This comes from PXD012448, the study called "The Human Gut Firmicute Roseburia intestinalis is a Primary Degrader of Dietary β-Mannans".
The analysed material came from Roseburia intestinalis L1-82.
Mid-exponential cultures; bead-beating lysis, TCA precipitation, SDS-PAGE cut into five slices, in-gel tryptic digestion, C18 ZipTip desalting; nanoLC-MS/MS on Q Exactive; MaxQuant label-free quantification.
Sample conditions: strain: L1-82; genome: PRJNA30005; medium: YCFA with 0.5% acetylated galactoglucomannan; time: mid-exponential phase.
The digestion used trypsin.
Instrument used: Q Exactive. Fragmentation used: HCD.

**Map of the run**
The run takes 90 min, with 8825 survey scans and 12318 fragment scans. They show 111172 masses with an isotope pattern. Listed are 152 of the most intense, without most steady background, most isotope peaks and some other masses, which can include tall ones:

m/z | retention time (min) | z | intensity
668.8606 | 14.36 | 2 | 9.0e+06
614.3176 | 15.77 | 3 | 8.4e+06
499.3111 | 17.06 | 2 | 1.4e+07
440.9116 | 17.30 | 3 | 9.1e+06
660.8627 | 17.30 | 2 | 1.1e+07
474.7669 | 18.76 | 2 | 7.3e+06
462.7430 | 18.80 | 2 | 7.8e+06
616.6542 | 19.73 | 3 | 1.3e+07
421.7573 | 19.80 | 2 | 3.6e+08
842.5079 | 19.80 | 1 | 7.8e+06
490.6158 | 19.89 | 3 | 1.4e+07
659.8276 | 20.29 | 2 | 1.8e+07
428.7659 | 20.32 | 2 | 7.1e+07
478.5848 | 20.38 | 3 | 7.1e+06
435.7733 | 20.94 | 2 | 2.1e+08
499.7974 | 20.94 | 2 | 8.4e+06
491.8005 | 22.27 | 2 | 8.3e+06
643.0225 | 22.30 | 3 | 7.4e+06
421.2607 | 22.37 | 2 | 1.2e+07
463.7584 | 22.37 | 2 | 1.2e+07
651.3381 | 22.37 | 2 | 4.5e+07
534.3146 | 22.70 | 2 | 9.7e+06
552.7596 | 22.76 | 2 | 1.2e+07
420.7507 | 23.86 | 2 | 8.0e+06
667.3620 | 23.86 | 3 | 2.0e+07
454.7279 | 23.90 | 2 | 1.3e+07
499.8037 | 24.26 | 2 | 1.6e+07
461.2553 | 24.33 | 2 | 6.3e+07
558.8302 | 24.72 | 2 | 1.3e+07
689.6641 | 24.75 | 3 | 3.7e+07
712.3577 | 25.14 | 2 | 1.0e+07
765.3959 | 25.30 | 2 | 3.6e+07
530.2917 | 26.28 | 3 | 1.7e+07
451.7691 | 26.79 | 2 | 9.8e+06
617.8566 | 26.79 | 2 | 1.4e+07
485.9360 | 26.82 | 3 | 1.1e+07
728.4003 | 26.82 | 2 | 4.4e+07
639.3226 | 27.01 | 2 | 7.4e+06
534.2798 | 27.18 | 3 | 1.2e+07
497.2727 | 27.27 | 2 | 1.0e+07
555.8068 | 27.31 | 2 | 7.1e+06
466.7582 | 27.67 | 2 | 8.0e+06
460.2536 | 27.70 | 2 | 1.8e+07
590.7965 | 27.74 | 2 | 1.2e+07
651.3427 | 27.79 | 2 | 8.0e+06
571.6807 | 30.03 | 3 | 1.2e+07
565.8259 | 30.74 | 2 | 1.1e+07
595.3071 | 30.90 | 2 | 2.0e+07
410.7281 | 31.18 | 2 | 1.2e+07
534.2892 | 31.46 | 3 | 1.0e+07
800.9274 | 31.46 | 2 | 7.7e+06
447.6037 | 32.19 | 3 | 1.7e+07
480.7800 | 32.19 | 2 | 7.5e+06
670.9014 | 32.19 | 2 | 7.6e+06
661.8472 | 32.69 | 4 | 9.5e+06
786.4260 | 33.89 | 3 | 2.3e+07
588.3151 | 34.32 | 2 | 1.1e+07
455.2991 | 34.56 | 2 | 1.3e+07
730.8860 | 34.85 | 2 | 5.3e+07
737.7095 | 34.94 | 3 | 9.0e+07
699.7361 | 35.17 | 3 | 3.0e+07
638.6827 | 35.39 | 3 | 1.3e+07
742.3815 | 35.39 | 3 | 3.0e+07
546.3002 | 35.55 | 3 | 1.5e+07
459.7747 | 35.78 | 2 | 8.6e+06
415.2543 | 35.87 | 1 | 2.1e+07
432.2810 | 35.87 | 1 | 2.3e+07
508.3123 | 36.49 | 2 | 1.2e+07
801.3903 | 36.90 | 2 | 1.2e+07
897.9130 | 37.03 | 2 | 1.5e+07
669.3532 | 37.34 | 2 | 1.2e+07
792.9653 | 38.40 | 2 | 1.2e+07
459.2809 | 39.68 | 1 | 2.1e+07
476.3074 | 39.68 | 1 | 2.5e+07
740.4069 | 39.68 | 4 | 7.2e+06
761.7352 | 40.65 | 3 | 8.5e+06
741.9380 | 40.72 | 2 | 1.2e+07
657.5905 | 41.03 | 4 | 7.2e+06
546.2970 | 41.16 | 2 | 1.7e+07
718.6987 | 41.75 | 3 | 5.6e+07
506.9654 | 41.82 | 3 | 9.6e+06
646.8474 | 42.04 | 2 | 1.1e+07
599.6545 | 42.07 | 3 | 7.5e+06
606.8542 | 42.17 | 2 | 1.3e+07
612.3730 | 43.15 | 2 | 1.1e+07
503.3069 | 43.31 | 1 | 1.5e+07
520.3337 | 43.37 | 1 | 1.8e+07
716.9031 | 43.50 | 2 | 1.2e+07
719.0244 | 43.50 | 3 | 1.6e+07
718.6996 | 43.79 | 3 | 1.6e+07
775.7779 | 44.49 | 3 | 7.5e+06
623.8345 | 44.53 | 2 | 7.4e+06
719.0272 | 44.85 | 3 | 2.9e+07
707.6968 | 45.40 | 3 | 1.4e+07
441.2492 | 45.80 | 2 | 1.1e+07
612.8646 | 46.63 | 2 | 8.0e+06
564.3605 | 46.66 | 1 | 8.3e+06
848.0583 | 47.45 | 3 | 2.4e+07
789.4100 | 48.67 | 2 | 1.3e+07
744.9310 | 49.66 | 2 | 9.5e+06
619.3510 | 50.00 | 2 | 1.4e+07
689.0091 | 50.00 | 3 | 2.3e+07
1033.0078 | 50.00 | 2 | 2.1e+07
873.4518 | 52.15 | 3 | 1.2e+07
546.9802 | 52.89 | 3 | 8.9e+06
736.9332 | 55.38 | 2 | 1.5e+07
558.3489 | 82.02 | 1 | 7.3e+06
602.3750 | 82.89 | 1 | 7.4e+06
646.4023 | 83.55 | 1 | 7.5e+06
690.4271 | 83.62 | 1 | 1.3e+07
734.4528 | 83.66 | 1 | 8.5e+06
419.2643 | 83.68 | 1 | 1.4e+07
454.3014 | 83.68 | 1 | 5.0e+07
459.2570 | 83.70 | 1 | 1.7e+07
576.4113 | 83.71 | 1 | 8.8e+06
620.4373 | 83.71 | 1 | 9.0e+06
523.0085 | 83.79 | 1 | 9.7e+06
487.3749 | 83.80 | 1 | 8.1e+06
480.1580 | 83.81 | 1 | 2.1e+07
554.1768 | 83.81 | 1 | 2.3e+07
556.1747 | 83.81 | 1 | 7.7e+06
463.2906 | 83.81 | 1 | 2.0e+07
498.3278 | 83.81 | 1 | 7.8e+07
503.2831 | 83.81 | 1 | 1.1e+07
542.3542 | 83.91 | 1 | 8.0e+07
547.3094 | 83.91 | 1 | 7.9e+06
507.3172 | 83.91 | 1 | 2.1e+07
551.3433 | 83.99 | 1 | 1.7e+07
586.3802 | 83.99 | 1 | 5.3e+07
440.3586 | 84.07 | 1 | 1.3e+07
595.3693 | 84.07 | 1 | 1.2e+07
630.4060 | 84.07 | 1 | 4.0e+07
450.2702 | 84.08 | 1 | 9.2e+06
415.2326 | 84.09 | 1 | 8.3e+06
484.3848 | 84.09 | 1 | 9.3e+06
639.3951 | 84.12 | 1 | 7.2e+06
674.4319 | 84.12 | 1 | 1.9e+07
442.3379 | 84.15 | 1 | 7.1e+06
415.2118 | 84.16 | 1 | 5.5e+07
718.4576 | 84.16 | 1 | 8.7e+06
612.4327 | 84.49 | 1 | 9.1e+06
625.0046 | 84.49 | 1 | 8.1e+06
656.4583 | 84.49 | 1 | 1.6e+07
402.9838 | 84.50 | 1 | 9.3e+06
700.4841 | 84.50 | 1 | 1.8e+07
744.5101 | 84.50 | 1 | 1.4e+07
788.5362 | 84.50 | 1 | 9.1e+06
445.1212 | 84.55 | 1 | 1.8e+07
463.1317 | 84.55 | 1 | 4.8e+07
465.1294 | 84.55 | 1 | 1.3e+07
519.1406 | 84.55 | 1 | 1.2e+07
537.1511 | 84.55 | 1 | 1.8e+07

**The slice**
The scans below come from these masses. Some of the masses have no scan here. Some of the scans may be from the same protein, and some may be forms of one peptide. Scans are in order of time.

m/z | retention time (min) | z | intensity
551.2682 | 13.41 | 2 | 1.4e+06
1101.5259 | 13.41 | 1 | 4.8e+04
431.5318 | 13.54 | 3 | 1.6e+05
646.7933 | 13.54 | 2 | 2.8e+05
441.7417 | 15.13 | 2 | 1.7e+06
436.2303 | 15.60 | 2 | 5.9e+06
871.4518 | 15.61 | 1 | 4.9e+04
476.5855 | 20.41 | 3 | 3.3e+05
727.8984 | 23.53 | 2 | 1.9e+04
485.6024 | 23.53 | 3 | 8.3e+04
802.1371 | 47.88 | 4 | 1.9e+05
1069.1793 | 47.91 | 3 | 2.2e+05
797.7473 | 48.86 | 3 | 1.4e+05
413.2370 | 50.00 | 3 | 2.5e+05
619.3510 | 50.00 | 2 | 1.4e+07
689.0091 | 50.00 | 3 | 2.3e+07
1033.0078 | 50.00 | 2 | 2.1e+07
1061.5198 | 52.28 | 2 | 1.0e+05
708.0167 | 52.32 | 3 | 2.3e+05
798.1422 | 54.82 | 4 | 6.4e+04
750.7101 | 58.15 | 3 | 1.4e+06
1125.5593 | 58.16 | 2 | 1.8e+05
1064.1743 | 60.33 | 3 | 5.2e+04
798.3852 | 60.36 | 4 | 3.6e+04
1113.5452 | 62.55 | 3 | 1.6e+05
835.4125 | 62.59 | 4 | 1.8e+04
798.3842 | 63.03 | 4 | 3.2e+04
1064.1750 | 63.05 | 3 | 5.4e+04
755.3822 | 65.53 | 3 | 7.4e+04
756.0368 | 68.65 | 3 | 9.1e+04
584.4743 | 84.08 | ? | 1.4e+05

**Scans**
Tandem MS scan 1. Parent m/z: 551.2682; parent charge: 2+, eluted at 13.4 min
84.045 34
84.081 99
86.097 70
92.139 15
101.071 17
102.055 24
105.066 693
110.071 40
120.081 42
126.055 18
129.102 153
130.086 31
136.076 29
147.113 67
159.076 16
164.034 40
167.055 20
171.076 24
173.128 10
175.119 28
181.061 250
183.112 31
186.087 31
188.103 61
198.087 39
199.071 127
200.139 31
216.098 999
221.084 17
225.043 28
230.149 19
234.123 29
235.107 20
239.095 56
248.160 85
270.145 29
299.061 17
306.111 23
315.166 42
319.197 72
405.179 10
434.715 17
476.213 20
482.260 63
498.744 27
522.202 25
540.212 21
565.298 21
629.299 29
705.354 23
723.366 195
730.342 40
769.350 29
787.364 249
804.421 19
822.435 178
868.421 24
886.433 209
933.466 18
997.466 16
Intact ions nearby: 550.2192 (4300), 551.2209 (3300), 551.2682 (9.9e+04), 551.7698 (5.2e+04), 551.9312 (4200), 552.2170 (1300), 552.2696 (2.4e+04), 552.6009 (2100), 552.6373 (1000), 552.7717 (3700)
Peptide matches:
1. SQVGTM[Oxidation]YATK (firm)
From: NIF system FeS cluster assembly NifU N-terminal domain-containing protein (RIL182_01791, C7GFG2)
Explained peaks: 84.045 Imm-Q-NH3, 84.081 Imm-K-NH3, 101.071 Imm-Q, 129.102 y1-H2O, 130.086 y1-NH3, 136.076 Imm-Y, 147.113 y1, 159.076 int GT, 188.103 a2, 198.087 b2-H2O, 199.071 b2-NH3, 216.098 b2, 230.149 y2-H2O, 235.107 int YA, 248.160 y2, 306.111 int GTM[Oxidation], 315.166 b3, 319.197 y3, 405.179 int VGTM[Oxidation], 434.715 y8-H2O++, 482.260 y4, 498.744 y9-H2O++, 565.298 y5-CH4SO, 629.299 y5, 723.366 y7-CH4SO, 730.342 y6, 769.350 y7-H2O, 787.364 y7, 822.435 y8-CH4SO, 868.421 y8-H2O, 886.433 y8, 997.466 y9-NH3

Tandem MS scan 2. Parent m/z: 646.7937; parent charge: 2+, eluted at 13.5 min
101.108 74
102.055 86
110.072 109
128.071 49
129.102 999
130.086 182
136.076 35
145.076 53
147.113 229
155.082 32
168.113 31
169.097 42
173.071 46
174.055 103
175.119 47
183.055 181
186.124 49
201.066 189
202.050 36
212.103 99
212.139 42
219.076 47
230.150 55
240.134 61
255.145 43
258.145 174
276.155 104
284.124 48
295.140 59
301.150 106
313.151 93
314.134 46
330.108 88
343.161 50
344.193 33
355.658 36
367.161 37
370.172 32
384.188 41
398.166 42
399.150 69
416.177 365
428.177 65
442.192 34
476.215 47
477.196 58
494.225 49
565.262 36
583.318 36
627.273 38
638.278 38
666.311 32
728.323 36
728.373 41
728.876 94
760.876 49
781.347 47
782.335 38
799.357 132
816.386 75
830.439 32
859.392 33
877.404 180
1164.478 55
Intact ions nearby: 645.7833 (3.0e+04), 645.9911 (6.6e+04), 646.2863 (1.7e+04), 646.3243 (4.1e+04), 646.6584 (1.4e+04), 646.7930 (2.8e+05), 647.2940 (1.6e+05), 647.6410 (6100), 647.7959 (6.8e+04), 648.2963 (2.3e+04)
Peptide matches:
1. KGDDPNTAW[Dioxidation]EK (good)
From: NIF system FeS cluster assembly NifU N-terminal domain-containing protein (RIL182_01791, C7GFG2)
Explained peaks: 101.108 a1, 102.055 Imm-E, 129.102 y1-H2O, 130.086 y1-NH3, 147.113 y1, 168.113 b2-H2O, 169.097 b2-NH3, 186.124 b2, 212.103 int PN, 258.145 y2-H2O, 276.155 y2, 284.124 b3-NH3, 295.140 int PNT-H2O, 301.150 b3, 313.151 int PNT, 355.658 b7-H2O++, 384.188 int PNTA, 398.166 b4-H2O, 399.150 b4-NH3, 416.177 b4, 428.177 int DPNT, 476.215 y3-H2O, 477.196 y3-NH3, 494.225 y3, 565.262 y4, 627.273 b6, 638.278 prec-NH3++, 666.311 y5, 728.323 b7, 781.347 b8-H2O, 782.335 b8-NH3, 799.357 b8, 859.392 y7-H2O, 877.404 y7, 1164.478 y10

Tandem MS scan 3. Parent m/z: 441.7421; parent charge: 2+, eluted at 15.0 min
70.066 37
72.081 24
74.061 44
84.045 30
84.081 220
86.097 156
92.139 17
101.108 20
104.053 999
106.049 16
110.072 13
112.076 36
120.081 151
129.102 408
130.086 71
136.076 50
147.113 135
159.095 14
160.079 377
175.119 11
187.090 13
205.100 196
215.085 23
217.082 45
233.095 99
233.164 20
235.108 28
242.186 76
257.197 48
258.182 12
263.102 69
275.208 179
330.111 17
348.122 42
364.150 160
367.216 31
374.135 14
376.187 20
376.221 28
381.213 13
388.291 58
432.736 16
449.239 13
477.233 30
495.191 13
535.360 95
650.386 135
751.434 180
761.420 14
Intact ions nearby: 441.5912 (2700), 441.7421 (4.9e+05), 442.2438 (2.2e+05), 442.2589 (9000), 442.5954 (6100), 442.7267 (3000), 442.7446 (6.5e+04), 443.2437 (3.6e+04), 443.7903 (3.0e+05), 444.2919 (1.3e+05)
Peptide matches:
1. MTDFIKK (firm)
From: NIF system FeS cluster assembly NifU N-terminal domain-containing protein (RIL182_01791, C7GFG2)
Explained peaks: 74.061 Imm-T, 84.081 Imm-K-NH3, 86.097 Imm-L/I, 101.108 Imm-K, 104.053 Imm-M, 120.081 Imm-F, 129.102 y1-H2O, 130.086 y1-NH3, 147.113 y1, 205.100 a2, 215.085 b2-H2O, 217.082 int TD, 233.095 b2, 235.108 int DF-CO, 242.186 int IK, 257.197 y2-H2O, 258.182 y2-NH3, 263.102 int DF, 275.208 y2, 330.111 b3-H2O, 348.122 b3, 364.150 int TDF, 367.216 y6-H2O++, 376.187 int DFI, 376.221 y6++, 388.291 y3, 432.736 prec-H2O++, 477.233 int TDFI, 495.191 b4, 535.360 y4, 650.386 y5, 751.434 y6

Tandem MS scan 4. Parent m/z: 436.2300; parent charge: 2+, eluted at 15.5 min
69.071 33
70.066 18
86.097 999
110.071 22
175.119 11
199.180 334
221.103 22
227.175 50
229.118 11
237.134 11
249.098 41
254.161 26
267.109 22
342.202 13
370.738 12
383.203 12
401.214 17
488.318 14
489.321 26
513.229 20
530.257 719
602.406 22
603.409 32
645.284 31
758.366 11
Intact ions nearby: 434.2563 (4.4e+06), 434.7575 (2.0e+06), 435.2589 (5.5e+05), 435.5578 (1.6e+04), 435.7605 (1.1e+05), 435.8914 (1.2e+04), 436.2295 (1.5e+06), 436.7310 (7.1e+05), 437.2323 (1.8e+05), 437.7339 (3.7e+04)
Peptide matches:
1. IIDPREE (good)
From: NIF system FeS cluster assembly NifU N-terminal domain-containing protein (RIL182_01791, C7GFG2)
Explained peaks: 70.066 Imm-P, 86.097 Imm-L/I, 199.180 a2, 227.175 b2, 229.118 int ID, 254.161 int PR, 342.202 b3, 383.203 int PRE, 513.229 y4-NH3, 530.257 y4, 645.284 y5, 758.366 y6

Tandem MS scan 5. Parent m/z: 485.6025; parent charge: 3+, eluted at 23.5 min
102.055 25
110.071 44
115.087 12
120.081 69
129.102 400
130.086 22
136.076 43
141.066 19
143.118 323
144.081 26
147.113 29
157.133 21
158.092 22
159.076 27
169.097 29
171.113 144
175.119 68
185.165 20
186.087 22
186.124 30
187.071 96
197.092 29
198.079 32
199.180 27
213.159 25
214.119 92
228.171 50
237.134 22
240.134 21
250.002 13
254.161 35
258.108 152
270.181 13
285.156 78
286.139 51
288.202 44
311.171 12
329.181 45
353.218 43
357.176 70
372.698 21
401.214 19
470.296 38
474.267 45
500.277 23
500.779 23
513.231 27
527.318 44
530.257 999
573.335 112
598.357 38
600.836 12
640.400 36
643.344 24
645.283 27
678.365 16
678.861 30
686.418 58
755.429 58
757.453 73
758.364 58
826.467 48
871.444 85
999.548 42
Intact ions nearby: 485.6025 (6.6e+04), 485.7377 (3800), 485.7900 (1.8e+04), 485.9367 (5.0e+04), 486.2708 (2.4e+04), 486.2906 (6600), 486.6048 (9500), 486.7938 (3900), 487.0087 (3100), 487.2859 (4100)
Against scan 4, this peptide measures about 583.34 Da heavier. The peaks in common include scan 4's y4, y5 and y6.
Peptide matches:
1. VADAVKIIDPREE (firm)
From: NIF system FeS cluster assembly NifU N-terminal domain-containing protein (RIL182_01791, C7GFG2)
Explained peaks: 102.055 Imm-E, 143.118 a2, 159.076 int AD-CO, 171.113 b2, 187.071 int AD, 228.171 int VK, 254.161 int PR, 258.108 int ADA, 286.139 b3, 329.181 a4, 357.176 b4, 470.296 int KIID, 500.277 y8++, 500.779 y8++ 13C, 513.231 y4-NH3, 530.257 y4, 645.283 y5, 678.365 y12++, 758.364 y6, 871.444 y7, 999.548 y8

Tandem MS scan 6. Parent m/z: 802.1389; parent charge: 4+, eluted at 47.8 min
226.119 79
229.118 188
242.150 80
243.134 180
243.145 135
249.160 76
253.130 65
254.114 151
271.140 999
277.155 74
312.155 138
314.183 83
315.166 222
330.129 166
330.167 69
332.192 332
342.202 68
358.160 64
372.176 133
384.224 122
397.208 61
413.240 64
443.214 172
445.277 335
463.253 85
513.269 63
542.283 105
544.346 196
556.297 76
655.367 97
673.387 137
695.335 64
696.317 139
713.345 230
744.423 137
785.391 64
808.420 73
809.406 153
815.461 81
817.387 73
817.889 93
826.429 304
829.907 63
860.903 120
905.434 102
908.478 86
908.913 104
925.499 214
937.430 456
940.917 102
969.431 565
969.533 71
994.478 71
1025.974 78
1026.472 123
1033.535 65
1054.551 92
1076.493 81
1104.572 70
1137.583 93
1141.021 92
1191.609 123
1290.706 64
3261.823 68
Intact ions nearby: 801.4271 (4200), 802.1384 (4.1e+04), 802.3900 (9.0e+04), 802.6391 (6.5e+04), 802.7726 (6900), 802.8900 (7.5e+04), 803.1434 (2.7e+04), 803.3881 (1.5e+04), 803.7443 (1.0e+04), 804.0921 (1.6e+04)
Peptide matches:
1. NGVIEEALVETIGC[Carbamidomethyl]SGM[Oxidation]THSAAM[Oxidation]AAEVLQGK (firm)
From: NIF system FeS cluster assembly NifU N-terminal domain-containing protein (RIL182_01791, C7GFG2)
Explained peaks: 229.118 int VE, 242.150 int LQ, 243.134 int IE, 243.145 a3, 253.130 b3-H2O, 254.114 b3-NH3, 271.140 b3, 312.155 int VET-H2O, 314.183 y3-H2O, 315.166 y3-NH3, 330.129 int EEA, 330.167 int VET, 332.192 y3, 342.202 int VIE, 372.176 int IEE, 384.224 b4, 413.240 int EALV, 443.214 int IEEA, 445.277 y4, 513.269 b5, 544.346 y5, 673.387 y6, 695.335 b7-H2O, 696.317 b7-NH3, 713.345 b7, 744.423 y7, 785.391 y16-CH4SO++, 808.420 b8-H2O, 809.406 b8-NH3, 815.461 y8, 817.387 y16++, 817.889 y16++ 13C, 826.429 b8, 860.903 y17++, 908.478 b9-NH3, 925.499 b9, 937.430 y19-CH4SO++, 940.917 y18++, 969.431 y19++, 969.533 y10-CH4SO, 1025.974 y20++, 1026.472 y20++ 13C, 1033.535 y10, 1054.551 b10, 1076.493 y21++, 1104.572 y11, 1137.583 b11-H2O, 1141.021 y22++, 1191.609 y12

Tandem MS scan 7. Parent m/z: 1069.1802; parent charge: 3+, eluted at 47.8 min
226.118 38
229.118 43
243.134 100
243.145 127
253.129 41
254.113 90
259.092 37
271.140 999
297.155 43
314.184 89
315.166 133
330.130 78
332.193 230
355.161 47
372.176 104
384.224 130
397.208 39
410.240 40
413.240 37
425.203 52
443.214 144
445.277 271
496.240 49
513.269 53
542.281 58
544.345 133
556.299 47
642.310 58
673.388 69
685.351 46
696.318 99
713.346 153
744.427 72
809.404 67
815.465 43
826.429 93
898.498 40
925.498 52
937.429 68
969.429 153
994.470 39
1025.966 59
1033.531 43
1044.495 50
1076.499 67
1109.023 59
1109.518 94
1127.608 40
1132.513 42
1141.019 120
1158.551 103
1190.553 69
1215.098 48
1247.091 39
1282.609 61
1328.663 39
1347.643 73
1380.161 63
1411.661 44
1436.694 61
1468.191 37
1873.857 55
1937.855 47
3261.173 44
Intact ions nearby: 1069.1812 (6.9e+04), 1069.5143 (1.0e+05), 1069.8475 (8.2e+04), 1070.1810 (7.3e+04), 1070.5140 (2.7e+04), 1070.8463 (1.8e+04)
The same neutral mass as scan 6, at another charge and at about the same time. The peaks in common include that scan's y6, y7, y8, y10, y19++, y20++, y21++ and y22++.
Peptide matches:
1. NGVIEEALVETIGC[Carbamidomethyl]SGM[Oxidation]THSAAM[Oxidation]AAEVLQGK (firm)
From: NIF system FeS cluster assembly NifU N-terminal domain-containing protein (RIL182_01791, C7GFG2)
Explained peaks: 229.118 int VE, 243.134 int IE, 243.145 a3, 253.129 b3-H2O, 254.113 b3-NH3, 259.092 int EE, 271.140 b3, 314.184 y3-H2O, 315.166 y3-NH3, 330.130 int EEA, 332.193 y3, 372.176 int IEE, 384.224 b4, 413.240 int EALV, 443.214 int IEEA, 445.277 y4, 496.240 b5-NH3, 513.269 b5, 544.345 y5, 642.310 b6, 673.388 y6, 685.351 a7, 696.318 b7-NH3, 713.346 b7, 744.427 y7, 809.404 b8-NH3, 815.465 y8, 826.429 b8, 898.498 y9-CH4SO, 925.498 b9, 937.429 y19-CH4SO++, 969.429 y19++, 1025.966 y20++, 1033.531 y10, 1044.495 y21-CH4SO++, 1076.499 y21++, 1109.023 y22-CH4SO++, 1109.518 y22-CH4SO++ 13C, 1127.608 y12-CH4SO, 1132.513 y22-NH3++, 1141.019 y22++, 1158.551 y23-CH4SO++, 1190.553 y23++, 1215.098 y24-CH4SO++, 1247.091 y24++, 1282.609 y25++, 1328.663 y13, 1411.661 y27++, 1468.191 y28++, 1873.857 y19-CH4SO, 1937.855 y19

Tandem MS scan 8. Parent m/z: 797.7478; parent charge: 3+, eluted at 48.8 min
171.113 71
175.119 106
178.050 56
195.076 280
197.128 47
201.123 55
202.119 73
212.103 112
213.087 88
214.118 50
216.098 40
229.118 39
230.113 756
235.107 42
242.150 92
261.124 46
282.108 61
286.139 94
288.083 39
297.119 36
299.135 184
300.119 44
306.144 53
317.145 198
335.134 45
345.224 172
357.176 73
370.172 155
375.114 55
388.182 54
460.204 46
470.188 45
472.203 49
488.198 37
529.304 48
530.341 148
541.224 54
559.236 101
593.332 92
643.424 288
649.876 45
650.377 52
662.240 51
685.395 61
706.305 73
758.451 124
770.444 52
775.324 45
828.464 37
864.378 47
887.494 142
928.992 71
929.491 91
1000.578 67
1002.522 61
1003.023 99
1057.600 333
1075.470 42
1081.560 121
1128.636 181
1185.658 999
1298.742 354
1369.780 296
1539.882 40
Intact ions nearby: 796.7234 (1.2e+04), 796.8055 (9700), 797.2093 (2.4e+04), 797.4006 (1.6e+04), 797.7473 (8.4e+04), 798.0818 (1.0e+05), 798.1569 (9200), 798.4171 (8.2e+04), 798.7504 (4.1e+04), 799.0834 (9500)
Peptide matches:
1. TQSAFSDDGLAIGAGLEDLGKGLR (firm)
From: NIF system FeS cluster assembly NifU N-terminal domain-containing protein (RIL182_01791, C7GFG2)
Explained peaks: 171.113 int GL, 175.119 y1, 201.123 int DL-CO, 202.119 a2, 212.103 b2-H2O, 213.087 b2-NH3, 216.098 int QS, 229.118 int DL, 230.113 b2, 235.107 int FS, 242.150 int GLA, 286.139 int DGL, 288.083 int DDG, 299.135 b3-H2O, 300.119 b3-NH3, 306.144 int SAF, 317.145 b3, 345.224 y3, 357.176 int DGLA, 370.172 b4-H2O, 375.114 int SDDG, 388.182 b4, 529.304 y10++, 530.341 y5, 593.332 y12++, 643.424 y6, 649.876 y13++, 650.377 y13++ 13C, 685.395 y14++, 758.451 y7, 770.444 y16++, 887.494 y8, 928.992 y19++, 929.491 y19++ 13C, 1000.578 y9, 1002.522 y20++, 1003.023 y20++ 13C, 1057.600 y10, 1075.470 b11-H2O, 1081.560 y22++, 1128.636 y11, 1185.658 y12, 1298.742 y13, 1369.780 y14, 1539.882 y16

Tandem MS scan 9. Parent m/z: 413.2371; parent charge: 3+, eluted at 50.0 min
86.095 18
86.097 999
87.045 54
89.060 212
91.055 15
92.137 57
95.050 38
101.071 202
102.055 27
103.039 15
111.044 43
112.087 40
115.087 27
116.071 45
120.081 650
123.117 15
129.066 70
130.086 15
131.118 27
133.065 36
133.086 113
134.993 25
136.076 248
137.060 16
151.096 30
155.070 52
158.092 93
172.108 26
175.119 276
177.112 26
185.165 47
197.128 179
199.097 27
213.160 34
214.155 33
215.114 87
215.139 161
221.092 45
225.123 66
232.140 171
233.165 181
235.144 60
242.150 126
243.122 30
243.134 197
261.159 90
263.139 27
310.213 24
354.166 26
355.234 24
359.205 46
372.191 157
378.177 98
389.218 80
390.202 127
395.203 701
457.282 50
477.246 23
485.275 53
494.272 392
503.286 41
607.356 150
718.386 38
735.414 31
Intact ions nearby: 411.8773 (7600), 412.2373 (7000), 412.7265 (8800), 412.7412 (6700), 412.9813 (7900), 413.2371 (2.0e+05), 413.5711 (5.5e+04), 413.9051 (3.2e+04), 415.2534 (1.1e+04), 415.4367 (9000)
Peptide matches:
1. ELFLQIVYGR (firm)
From: NIF system FeS cluster assembly NifU N-terminal domain-containing protein (RIL182_01791, C7GFG2)
Explained peaks: 86.097 Imm-L/I, 101.071 Imm-Q, 102.055 a1, 112.087 Imm-R-NH3, 120.081 Imm-F, 136.076 Imm-Y, 158.092 y1-NH3, 175.119 y1, 185.165 int IV-CO, 213.160 int IV, 214.155 int LQ-CO, 215.114 y2-NH3, 215.139 a2, 221.092 int YG, 225.123 b2-H2O, 232.140 y2, 233.165 int LF-CO, 235.144 int VY-CO, 242.150 int LQ, 243.134 b2, 261.159 int LF, 263.139 int VY, 355.234 int LQI, 372.191 b3-H2O, 378.177 y3-NH3, 389.218 int FLQ, 390.202 b3, 395.203 y3, 477.246 y4-NH3, 485.275 b4-H2O, 494.272 y4, 503.286 b4, 607.356 y5, 718.386 y6-NH3, 735.414 y6

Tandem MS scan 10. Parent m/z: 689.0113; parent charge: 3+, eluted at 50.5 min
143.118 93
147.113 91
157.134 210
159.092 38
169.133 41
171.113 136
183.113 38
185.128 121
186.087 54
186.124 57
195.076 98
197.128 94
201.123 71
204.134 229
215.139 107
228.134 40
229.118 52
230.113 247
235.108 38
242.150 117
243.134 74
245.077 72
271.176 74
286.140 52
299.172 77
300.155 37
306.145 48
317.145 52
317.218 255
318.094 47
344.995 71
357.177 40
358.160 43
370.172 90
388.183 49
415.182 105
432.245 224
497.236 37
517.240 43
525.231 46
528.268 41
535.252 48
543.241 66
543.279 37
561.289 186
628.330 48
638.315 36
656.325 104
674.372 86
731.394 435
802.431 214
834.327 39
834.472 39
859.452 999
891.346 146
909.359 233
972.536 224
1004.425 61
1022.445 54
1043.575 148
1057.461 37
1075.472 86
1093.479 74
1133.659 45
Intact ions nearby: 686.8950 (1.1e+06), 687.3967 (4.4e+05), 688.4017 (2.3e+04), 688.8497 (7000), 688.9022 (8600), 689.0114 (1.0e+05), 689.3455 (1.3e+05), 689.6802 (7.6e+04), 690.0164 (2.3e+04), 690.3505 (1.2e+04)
Relative to scan 8, the neutral mass is about 326.21 Da lighter. Shared peaks include that scan's b2, b3 and b4. Shifted by that mass: scan 8's y5 to 204.134 (y2 here), y6 to 317.218 (y3 here), y7 to 432.245 (y4 here), y8 to 561.289 (y5 here), y9 to 674.372 (y6 here).
Peptide matches:
1. TQSAFSDDGLAIGAGLEDLGK (firm)
From: NIF system FeS cluster assembly NifU N-terminal domain-containing protein (RIL182_01791, C7GFG2)
Explained peaks: 143.118 int GL-CO, 147.113 y1, 157.134 int LA-CO, 171.113 int GL, 185.128 int LA, 186.087 int GAG, 186.124 y2-H2O, 201.123 int DL-CO, 204.134 y2, 215.139 int LE-CO, 229.118 int DL, 230.113 b2, 235.108 int FS, 242.150 int GLA, 243.134 int LE, 245.077 int ED, 286.140 int DGL, 299.172 int IGAG, 300.155 int GLE, 306.145 int SAF, 317.145 b3, 317.218 y3, 318.094 int SDD, 357.177 int DGLA, 358.160 int LED, 370.172 b4-H2O, 388.183 b4, 415.182 int GLED, 432.245 y4, 517.240 b5-H2O, 535.252 b5, 543.279 y5-H2O, 561.289 y5, 674.372 y6, 731.394 y7, 802.431 y8, 834.327 b8-H2O, 859.452 y9, 891.346 b9-H2O, 909.359 b9, 972.536 y10, 1004.425 b10-H2O, 1022.445 b10, 1043.575 y11, 1075.472 b11-H2O, 1093.479 b11

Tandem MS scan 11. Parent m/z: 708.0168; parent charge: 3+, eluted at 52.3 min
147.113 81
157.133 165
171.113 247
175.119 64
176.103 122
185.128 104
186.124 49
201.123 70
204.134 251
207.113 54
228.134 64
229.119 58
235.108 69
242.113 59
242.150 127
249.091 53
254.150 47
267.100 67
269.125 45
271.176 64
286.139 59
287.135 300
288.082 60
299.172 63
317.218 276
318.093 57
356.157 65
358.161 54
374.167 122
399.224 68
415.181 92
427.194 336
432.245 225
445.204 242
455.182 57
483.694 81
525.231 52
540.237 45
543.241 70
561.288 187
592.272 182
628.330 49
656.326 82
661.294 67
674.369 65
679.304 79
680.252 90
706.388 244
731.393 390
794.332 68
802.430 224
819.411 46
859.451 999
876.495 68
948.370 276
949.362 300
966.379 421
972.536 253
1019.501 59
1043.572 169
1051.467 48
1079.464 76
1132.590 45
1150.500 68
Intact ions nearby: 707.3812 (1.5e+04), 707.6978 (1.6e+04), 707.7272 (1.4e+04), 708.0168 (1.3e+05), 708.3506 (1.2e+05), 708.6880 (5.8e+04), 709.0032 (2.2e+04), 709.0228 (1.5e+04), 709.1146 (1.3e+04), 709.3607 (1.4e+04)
Relative to scan 10, this peptide measures about 57.02 Da heavier. Recurring here: scan 10's y4, y5, y6, y7, y8, y9, y10 and y11. Shifted by that mass: scan 10's b2 to 287.135, b3 to 374.167, b4 to 445.204, b5 to 592.272, b9 to 966.379.
Peptide matches:
1. [Carbamidomethyl]-TQSAFSDDGLAIGAGLEDLGK (fair)
From: NIF system FeS cluster assembly NifU N-terminal domain-containing protein (RIL182_01791, C7GFG2), if the peptide is right
Explained peaks: 147.113 y1, 157.133 int LA-CO, 171.113 int GL, 185.128 int LA, 186.124 y2-H2O, 201.123 int DL-CO, 204.134 y2, 207.113 int FS-CO, 229.119 int DL, 235.108 int FS, 242.150 int GLA, 269.125 b2-H2O, 286.139 int DGL, 287.135 b2, 288.082 int DDG, 299.172 int IGAG, 317.218 y3, 318.093 int SDD, 356.157 b3-H2O, 358.161 int LED, 374.167 b3, 415.181 int GLED, 427.194 b4-H2O, 432.245 y4, 445.204 b4, 561.288 y5, 592.272 b5, 661.294 b6-H2O, 674.369 y6, 679.304 b6, 731.393 y7, 794.332 b7, 802.430 y8, 859.451 y9, 948.370 b9-H2O, 966.379 b9, 972.536 y10, 1043.572 y11, 1051.467 a10, 1079.464 b10, 1150.500 b11

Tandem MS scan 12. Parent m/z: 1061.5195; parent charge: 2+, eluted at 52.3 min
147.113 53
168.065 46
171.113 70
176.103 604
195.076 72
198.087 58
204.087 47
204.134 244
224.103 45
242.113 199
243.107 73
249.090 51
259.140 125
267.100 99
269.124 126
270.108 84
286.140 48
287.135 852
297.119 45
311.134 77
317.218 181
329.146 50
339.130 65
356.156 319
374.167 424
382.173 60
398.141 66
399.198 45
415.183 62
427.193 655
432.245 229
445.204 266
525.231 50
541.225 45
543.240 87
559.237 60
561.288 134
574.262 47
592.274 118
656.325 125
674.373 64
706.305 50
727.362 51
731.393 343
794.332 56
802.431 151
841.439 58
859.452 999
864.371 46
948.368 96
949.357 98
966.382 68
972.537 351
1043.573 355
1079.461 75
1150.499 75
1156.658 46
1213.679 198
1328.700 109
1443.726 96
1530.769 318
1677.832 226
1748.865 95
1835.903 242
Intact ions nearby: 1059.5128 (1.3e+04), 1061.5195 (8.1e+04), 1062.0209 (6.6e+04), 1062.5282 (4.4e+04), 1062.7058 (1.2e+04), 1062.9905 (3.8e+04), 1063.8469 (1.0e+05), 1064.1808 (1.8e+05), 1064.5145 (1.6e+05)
Compared with scan 10, the neutral mass is about 57.01 Da heavier. Shared peaks include scan 10's y4, y5, y6, y7, y8, y9, y10 and y11. Moved by the same mass: that scan's b3 to 374.167, b4 to 445.204, b5 to 592.274, b9 to 966.382, b10 to 1079.461.
Peptide matches:
1. [Carbamidomethyl]-TQSAFSDDGLAIGAGLEDLGK (tentative)
From: NIF system FeS cluster assembly NifU N-terminal domain-containing protein (RIL182_01791, C7GFG2), if the peptide is right
Explained peaks: 147.113 y1, 171.113 int GL, 204.134 y2, 259.140 a2, 269.124 b2-H2O, 270.108 b2-NH3, 286.140 int DGL, 287.135 b2, 317.218 y3, 356.156 b3-H2O, 374.167 b3, 415.183 int GLED, 427.193 b4-H2O, 432.245 y4, 445.204 b4, 561.288 y5, 574.262 b5-H2O, 592.274 b5, 674.373 y6, 731.393 y7, 794.332 b7, 802.431 y8, 841.439 y9-H2O, 859.452 y9, 948.368 b9-H2O, 949.357 b9-NH3, 966.382 b9, 972.537 y10, 1043.573 y11, 1079.461 b10, 1150.499 b11, 1156.658 y12, 1213.679 y13, 1328.700 y14, 1443.726 y15, 1530.769 y16, 1677.832 y17, 1748.865 y18, 1835.903 y19

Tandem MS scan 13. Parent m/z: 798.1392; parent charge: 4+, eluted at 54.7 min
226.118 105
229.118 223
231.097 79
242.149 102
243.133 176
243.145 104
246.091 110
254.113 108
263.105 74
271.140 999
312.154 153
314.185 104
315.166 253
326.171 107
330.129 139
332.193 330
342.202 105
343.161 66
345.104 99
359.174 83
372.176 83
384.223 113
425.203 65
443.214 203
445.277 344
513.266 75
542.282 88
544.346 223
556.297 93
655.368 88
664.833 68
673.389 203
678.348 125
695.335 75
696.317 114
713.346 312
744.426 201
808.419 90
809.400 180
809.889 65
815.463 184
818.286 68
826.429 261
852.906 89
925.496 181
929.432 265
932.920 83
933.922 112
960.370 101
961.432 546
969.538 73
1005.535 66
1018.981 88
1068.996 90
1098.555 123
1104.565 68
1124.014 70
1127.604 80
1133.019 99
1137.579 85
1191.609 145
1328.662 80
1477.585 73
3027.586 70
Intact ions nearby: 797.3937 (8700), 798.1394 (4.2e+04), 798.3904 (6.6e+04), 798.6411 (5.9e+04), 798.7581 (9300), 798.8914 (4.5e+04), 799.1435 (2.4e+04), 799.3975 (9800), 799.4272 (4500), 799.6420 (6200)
Against scan 7, the neutral mass is about 15.99 Da lighter. Shared peaks include that scan's b9, y3, y4, y5, y6, y7, y8 and y13. Shifted by that mass, divided by the ion's charge: that scan's y19++ to 961.432, y22++ to 1133.019.
Peptide matches:
1. NGVIEEALVETIGC[Carbamidomethyl]SGMTHSAAM[Oxidation]AAEVLQGK (firm)
From: NIF system FeS cluster assembly NifU N-terminal domain-containing protein (RIL182_01791, C7GFG2)
Explained peaks: 229.118 int VE, 231.097 int ET, 242.149 int LQ, 243.133 int IE, 243.145 a3, 254.113 b3-NH3, 271.140 b3, 314.185 y3-H2O, 315.166 y3-NH3, 330.129 int EEA, 332.193 y3, 342.202 int VIE, 372.176 int IEE, 384.223 b4, 443.214 int IEEA, 445.277 y4, 513.266 b5, 544.346 y5, 664.833 y13++, 673.389 y6, 695.335 b7-H2O, 696.317 b7-NH3, 713.346 b7, 744.426 y7, 808.419 b8-H2O, 815.463 y8, 826.429 b8, 852.906 y17++, 925.496 b9, 929.432 y19-CH4SO++, 932.920 y18++, 961.432 y19++, 969.538 y10-CH4SO, 1104.565 y11, 1124.014 y22-H2O++, 1127.604 y12-CH4SO, 1133.019 y22++, 1137.579 b11-H2O, 1191.609 y12, 1328.662 y13

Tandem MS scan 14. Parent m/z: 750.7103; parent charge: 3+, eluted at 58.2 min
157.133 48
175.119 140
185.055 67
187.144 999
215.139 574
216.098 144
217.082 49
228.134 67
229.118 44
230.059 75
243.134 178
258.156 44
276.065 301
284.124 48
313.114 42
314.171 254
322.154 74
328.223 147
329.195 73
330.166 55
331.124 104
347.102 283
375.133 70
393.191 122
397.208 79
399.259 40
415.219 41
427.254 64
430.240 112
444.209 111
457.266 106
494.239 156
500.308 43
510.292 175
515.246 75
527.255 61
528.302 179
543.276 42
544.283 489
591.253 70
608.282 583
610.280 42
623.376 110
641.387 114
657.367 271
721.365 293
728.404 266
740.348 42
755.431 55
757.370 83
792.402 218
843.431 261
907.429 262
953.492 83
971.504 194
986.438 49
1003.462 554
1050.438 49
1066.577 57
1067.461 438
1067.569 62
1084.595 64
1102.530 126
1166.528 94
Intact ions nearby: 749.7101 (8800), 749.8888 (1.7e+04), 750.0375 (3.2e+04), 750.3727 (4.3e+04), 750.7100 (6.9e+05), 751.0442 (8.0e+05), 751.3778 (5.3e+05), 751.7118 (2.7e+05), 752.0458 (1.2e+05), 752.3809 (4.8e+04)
Peptide matches:
1. TILEALNTDLVC[Carbamidomethyl]DAINTAM[Oxidation]R (firm)
From: NIF system FeS cluster assembly NifU N-terminal domain-containing protein (RIL182_01791, C7GFG2)
Explained peaks: 175.119 y1, 187.144 a2, 215.139 b2, 216.098 int NT, 217.082 int TD, 228.134 int LN, 229.118 int DL, 243.134 int LE, 258.156 y2-CH4SO, 276.065 int C[Carbamidomethyl]D, 313.114 int NTD-H2O, 314.171 int LEA, 322.154 y2, 328.223 b3, 329.195 y3-CH4SO, 330.166 int TDL, 331.124 int NTD, 347.102 int C[Carbamidomethyl]DA, 375.133 int VC[Carbamidomethyl]D, 393.191 y3, 427.254 int ILEA, 430.240 y4-CH4SO, 444.209 int LNTD, 457.266 b4, 494.239 y4, 500.308 a5, 510.292 b5-H2O, 528.302 b5, 544.283 y5-CH4SO, 591.253 y5-NH3, 608.282 y5, 623.376 b6-H2O, 641.387 b6, 657.367 y6-CH4SO, 721.365 y6, 728.404 y7-CH4SO, 755.431 b7, 792.402 y7, 843.431 y8-CH4SO, 907.429 y8, 953.492 b9-H2O, 971.504 b9, 1003.462 y9-CH4SO, 1050.438 y9-NH3, 1066.577 b10-H2O, 1067.461 y9, 1067.569 b10-NH3, 1084.595 b10, 1102.530 y10-CH4SO, 1166.528 y10

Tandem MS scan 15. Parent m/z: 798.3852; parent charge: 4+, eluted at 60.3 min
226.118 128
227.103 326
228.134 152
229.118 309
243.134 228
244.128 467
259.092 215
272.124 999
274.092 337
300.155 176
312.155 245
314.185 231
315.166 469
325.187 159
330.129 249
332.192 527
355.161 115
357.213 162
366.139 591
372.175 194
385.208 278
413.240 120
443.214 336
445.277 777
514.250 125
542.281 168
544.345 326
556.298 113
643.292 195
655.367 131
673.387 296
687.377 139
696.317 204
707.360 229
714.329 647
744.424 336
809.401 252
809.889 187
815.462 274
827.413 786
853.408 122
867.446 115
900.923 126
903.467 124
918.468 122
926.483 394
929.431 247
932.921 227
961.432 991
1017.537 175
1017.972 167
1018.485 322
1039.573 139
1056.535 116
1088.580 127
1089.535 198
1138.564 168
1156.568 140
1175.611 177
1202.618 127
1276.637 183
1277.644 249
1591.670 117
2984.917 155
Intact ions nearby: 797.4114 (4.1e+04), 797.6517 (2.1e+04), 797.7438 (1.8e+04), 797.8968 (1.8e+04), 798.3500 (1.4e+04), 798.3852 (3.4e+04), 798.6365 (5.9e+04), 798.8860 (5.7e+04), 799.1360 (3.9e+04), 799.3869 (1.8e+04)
Compared with scan 13, the neutral mass is about 0.98 Da heavier. Recurring here: that scan's y3, y4, y5, y6, y7, y8, y18++ and y19++. Shifted by that mass: scan 13's b3 to 272.124, b4 to 385.208, b5 to 514.250, b7 to 714.329, b8 to 827.413.
Peptide matches:
1. N[Deamidated]GVIEEALVETIGC[Carbamidomethyl]SGM[Oxidation]THSAAMAAEVLQGK (firm)
From: NIF system FeS cluster assembly NifU N-terminal domain-containing protein (RIL182_01791, C7GFG2)
Explained peaks: 229.118 int VE, 243.134 int IE, 244.128 a3, 259.092 int EE, 272.124 b3, 300.155 int AEV, 314.185 y3-H2O, 315.166 y3-NH3, 330.129 int EEA, 332.192 y3, 357.213 a4, 372.175 int IEE, 385.208 b4, 413.240 int EALV, 443.214 int IEEA, 445.277 y4, 514.250 b5, 544.345 y5, 643.292 b6, 673.387 y6, 696.317 b7-H2O, 707.360 y14++, 714.329 b7, 744.424 y7, 815.462 y8, 827.413 b8, 900.923 y18-CH4SO++, 926.483 b9, 929.431 y19-CH4SO++, 932.921 y18++, 961.432 y19++, 1017.537 y10, 1017.972 y20++, 1088.580 y11, 1138.564 b11-H2O, 1156.568 b11, 1175.611 y12

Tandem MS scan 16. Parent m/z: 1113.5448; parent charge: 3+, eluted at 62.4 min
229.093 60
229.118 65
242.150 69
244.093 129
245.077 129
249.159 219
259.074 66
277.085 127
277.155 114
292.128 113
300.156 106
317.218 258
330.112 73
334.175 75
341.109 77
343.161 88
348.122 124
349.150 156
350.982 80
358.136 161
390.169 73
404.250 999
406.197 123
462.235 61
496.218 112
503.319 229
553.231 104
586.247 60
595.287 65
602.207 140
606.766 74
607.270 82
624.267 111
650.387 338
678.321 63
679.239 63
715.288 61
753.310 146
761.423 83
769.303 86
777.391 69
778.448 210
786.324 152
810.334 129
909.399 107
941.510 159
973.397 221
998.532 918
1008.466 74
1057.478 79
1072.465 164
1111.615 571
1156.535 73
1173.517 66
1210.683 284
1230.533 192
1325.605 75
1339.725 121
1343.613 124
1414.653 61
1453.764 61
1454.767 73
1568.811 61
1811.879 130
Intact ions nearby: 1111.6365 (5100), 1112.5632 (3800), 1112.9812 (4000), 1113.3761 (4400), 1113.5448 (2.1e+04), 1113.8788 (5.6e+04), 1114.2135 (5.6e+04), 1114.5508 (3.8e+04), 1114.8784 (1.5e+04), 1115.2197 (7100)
Peptide matches:
1. YLEM[Oxidation]AEGYVTGIALDENNEVIGYQFVSLGK (firm)
From: NIF system FeS cluster assembly NifU N-terminal domain-containing protein (RIL182_01791, C7GFG2)
Explained peaks: 229.093 int NN, 229.118 int LD, 242.150 int GIA, 244.093 int EN, 245.077 int DE, 249.159 a2, 259.074 int EM[Oxidation]-H2O, 277.085 int EM[Oxidation], 277.155 b2, 292.128 int YQ, 300.156 int ALD, 317.218 y3, 330.112 int EM[Oxidation]A-H2O, 334.175 int IGY, 343.161 int NEV, 348.122 int EM[Oxidation]A, 349.150 int GYQ, 358.136 int ENN, 390.169 int LEM[Oxidation], 404.250 y4, 406.197 b3, 462.235 int IGYQ, 496.218 int GYQF, 503.319 y5, 553.231 b4, 624.267 b5, 650.387 y6, 753.310 b6, 761.423 y7-NH3, 778.448 y7, 810.334 b7, 909.399 b8-CH4SO, 941.510 y8, 973.397 b8, 998.532 y9, 1008.466 b9-CH4SO, 1072.465 b9, 1111.615 y10, 1173.517 b10, 1210.683 y11, 1230.533 b11, 1325.605 b12-H2O, 1339.725 y12, 1343.613 b12, 1414.653 b13, 1453.764 y13, 1454.767 y13 13C, 1811.879 y16

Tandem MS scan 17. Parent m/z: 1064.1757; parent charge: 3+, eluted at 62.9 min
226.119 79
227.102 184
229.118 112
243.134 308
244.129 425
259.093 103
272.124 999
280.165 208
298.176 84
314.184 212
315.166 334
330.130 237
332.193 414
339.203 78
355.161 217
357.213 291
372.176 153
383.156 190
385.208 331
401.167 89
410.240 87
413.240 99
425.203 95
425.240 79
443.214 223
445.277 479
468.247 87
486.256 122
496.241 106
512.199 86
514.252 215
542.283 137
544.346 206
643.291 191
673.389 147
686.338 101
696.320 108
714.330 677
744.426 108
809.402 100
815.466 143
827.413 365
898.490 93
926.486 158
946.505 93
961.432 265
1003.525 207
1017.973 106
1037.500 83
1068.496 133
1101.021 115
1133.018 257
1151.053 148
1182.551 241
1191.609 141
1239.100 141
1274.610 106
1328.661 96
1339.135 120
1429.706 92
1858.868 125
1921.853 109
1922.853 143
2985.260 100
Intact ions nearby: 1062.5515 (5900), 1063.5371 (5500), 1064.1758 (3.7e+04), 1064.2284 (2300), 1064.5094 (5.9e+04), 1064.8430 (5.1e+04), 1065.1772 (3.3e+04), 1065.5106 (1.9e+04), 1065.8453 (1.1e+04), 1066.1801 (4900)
Same neutral mass as scan 15, at another charge, but 3 min later. A modification may sit on another residue here, which would move the fragments between the two sites. Shared peaks include scan 15's y3, y4, y5, y6, y7, y8, y19++ and y20++.
Peptide matches:
1. N[Deamidated]GVIEEALVETIGC[Carbamidomethyl]SGMTHSAAM[Oxidation]AAEVLQGK (firm)
From: NIF system FeS cluster assembly NifU N-terminal domain-containing protein (RIL182_01791, C7GFG2)
Explained peaks: 229.118 int VE, 243.134 int IE, 244.129 a3, 259.093 int EE, 272.124 b3, 314.184 y3-H2O, 315.166 y3-NH3, 330.130 int EEA, 332.193 y3, 357.213 a4, 372.176 int IEE, 385.208 b4, 413.240 int EALV, 443.214 int IEEA, 445.277 y4, 486.256 a5, 496.241 b5-H2O, 514.252 b5, 544.346 y5, 643.291 b6, 673.389 y6, 686.338 a7, 696.320 b7-H2O, 714.330 b7, 744.426 y7, 815.466 y8, 827.413 b8, 898.490 a9, 926.486 b9, 961.432 y19++, 1017.973 y20++, 1068.496 y21++, 1101.021 y22-CH4SO++, 1133.018 y22++, 1182.551 y23++, 1191.609 y12, 1239.100 y24++, 1274.610 y25++, 1328.661 y13, 1339.135 y26++, 1429.706 y14, 1921.853 y19, 1922.853 y19 13C

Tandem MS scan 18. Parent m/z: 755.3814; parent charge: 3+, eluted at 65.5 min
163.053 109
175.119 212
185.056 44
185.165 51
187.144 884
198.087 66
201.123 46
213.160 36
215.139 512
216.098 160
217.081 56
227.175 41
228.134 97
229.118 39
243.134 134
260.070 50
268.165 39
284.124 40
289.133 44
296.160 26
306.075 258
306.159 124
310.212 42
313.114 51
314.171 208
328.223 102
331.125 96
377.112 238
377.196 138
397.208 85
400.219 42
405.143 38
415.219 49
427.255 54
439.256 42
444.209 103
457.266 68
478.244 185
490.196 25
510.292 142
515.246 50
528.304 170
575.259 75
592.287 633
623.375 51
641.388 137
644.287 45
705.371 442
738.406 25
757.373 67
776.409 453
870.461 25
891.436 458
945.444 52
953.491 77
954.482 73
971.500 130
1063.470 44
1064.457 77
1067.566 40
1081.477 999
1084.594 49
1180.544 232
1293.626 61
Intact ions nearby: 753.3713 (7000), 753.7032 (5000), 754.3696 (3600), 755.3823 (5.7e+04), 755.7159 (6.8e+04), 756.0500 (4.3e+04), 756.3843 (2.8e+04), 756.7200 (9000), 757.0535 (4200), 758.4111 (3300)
Peptide matches: unassigned

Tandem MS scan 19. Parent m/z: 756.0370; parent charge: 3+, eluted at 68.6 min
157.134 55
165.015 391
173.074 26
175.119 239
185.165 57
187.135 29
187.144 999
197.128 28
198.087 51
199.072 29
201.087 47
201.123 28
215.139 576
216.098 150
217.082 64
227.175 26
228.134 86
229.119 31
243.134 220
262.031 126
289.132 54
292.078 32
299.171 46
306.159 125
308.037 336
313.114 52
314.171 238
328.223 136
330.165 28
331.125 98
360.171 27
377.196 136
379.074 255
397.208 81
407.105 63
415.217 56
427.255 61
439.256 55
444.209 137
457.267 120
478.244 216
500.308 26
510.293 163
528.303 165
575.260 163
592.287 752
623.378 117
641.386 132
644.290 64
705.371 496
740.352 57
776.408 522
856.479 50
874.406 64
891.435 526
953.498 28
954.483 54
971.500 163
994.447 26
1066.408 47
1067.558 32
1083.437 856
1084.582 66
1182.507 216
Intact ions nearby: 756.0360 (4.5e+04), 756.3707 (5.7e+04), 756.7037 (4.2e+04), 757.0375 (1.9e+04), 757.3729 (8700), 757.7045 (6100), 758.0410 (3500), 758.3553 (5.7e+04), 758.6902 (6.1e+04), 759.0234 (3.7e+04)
Peptide matches: none found

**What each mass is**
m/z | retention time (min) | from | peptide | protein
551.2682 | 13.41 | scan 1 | SQVGTM[Oxidation]YATK | NIF system FeS cluster assembly NifU N-terminal domain-containing protein (C7GFG2)
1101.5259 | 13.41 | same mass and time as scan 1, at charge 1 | SQVGTM[Oxidation]YATK | NIF system FeS cluster assembly NifU N-terminal domain-containing protein (C7GFG2)
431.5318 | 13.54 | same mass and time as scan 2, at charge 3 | KGDDPNTAW[Dioxidation]EK | NIF system FeS cluster assembly NifU N-terminal domain-containing protein (C7GFG2)
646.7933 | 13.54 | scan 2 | KGDDPNTAW[Dioxidation]EK | NIF system FeS cluster assembly NifU N-terminal domain-containing protein (C7GFG2)
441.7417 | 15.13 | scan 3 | MTDFIKK | NIF system FeS cluster assembly NifU N-terminal domain-containing protein (C7GFG2)
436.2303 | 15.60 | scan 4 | IIDPREE | NIF system FeS cluster assembly NifU N-terminal domain-containing protein (C7GFG2)
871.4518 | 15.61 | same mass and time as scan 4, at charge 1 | IIDPREE | NIF system FeS cluster assembly NifU N-terminal domain-containing protein (C7GFG2)
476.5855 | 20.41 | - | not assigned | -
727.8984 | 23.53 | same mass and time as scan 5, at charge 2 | VADAVKIIDPREE | NIF system FeS cluster assembly NifU N-terminal domain-containing protein (C7GFG2)
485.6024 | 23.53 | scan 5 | VADAVKIIDPREE | NIF system FeS cluster assembly NifU N-terminal domain-containing protein (C7GFG2)
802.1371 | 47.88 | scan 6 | NGVIEEALVETIGC[Carbamidomethyl]SGM[Oxidation]THSAAM[Oxidation]AAEVLQGK | NIF system FeS cluster assembly NifU N-terminal domain-containing protein (C7GFG2)
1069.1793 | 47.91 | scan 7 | NGVIEEALVETIGC[Carbamidomethyl]SGM[Oxidation]THSAAM[Oxidation]AAEVLQGK | NIF system FeS cluster assembly NifU N-terminal domain-containing protein (C7GFG2)
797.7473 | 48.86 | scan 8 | TQSAFSDDGLAIGAGLEDLGKGLR | NIF system FeS cluster assembly NifU N-terminal domain-containing protein (C7GFG2)
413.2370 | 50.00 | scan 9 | ELFLQIVYGR | NIF system FeS cluster assembly NifU N-terminal domain-containing protein (C7GFG2)
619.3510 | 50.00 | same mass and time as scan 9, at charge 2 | ELFLQIVYGR | NIF system FeS cluster assembly NifU N-terminal domain-containing protein (C7GFG2)
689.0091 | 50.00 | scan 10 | TQSAFSDDGLAIGAGLEDLGK | NIF system FeS cluster assembly NifU N-terminal domain-containing protein (C7GFG2)
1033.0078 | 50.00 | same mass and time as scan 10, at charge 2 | TQSAFSDDGLAIGAGLEDLGK | NIF system FeS cluster assembly NifU N-terminal domain-containing protein (C7GFG2)
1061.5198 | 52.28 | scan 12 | [Carbamidomethyl]-TQSAFSDDGLAIGAGLEDLGK (uncertain) | NIF system FeS cluster assembly NifU N-terminal domain-containing protein (C7GFG2), if the peptide is right
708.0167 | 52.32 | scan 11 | [Carbamidomethyl]-TQSAFSDDGLAIGAGLEDLGK (uncertain) | NIF system FeS cluster assembly NifU N-terminal domain-containing protein (C7GFG2), if the peptide is right
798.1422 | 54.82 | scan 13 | NGVIEEALVETIGC[Carbamidomethyl]SGMTHSAAM[Oxidation]AAEVLQGK | NIF system FeS cluster assembly NifU N-terminal domain-containing protein (C7GFG2)
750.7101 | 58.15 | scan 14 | TILEALNTDLVC[Carbamidomethyl]DAINTAM[Oxidation]R | NIF system FeS cluster assembly NifU N-terminal domain-containing protein (C7GFG2)
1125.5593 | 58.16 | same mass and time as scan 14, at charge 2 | TILEALNTDLVC[Carbamidomethyl]DAINTAM[Oxidation]R | NIF system FeS cluster assembly NifU N-terminal domain-containing protein (C7GFG2)
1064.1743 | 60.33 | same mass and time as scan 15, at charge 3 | N[Deamidated]GVIEEALVETIGC[Carbamidomethyl]SGM[Oxidation]THSAAMAAEVLQGK | NIF system FeS cluster assembly NifU N-terminal domain-containing protein (C7GFG2)
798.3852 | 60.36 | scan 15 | N[Deamidated]GVIEEALVETIGC[Carbamidomethyl]SGM[Oxidation]THSAAMAAEVLQGK | NIF system FeS cluster assembly NifU N-terminal domain-containing protein (C7GFG2)
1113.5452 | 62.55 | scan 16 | YLEM[Oxidation]AEGYVTGIALDENNEVIGYQFVSLGK | NIF system FeS cluster assembly NifU N-terminal domain-containing protein (C7GFG2)
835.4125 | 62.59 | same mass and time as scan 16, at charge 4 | YLEM[Oxidation]AEGYVTGIALDENNEVIGYQFVSLGK | NIF system FeS cluster assembly NifU N-terminal domain-containing protein (C7GFG2)
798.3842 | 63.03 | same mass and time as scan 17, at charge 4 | N[Deamidated]GVIEEALVETIGC[Carbamidomethyl]SGMTHSAAM[Oxidation]AAEVLQGK | NIF system FeS cluster assembly NifU N-terminal domain-containing protein (C7GFG2)
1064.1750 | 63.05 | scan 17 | N[Deamidated]GVIEEALVETIGC[Carbamidomethyl]SGMTHSAAM[Oxidation]AAEVLQGK | NIF system FeS cluster assembly NifU N-terminal domain-containing protein (C7GFG2)
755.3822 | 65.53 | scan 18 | not assigned | -
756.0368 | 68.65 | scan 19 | not assigned | -
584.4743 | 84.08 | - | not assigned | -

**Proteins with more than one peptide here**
- Scans 1, 2, 3, 4, 5, 6, 7, 8, 9, 10, 13, 14, 15, 16 and 17: 11 peptides of NIF system FeS cluster assembly NifU N-terminal domain-containing protein (RIL182_01791, C7GFG2). These scans cover residues 64-158, 164-210 and 218-230 of its 230 residues. Scans 11 and 12 may belong here too.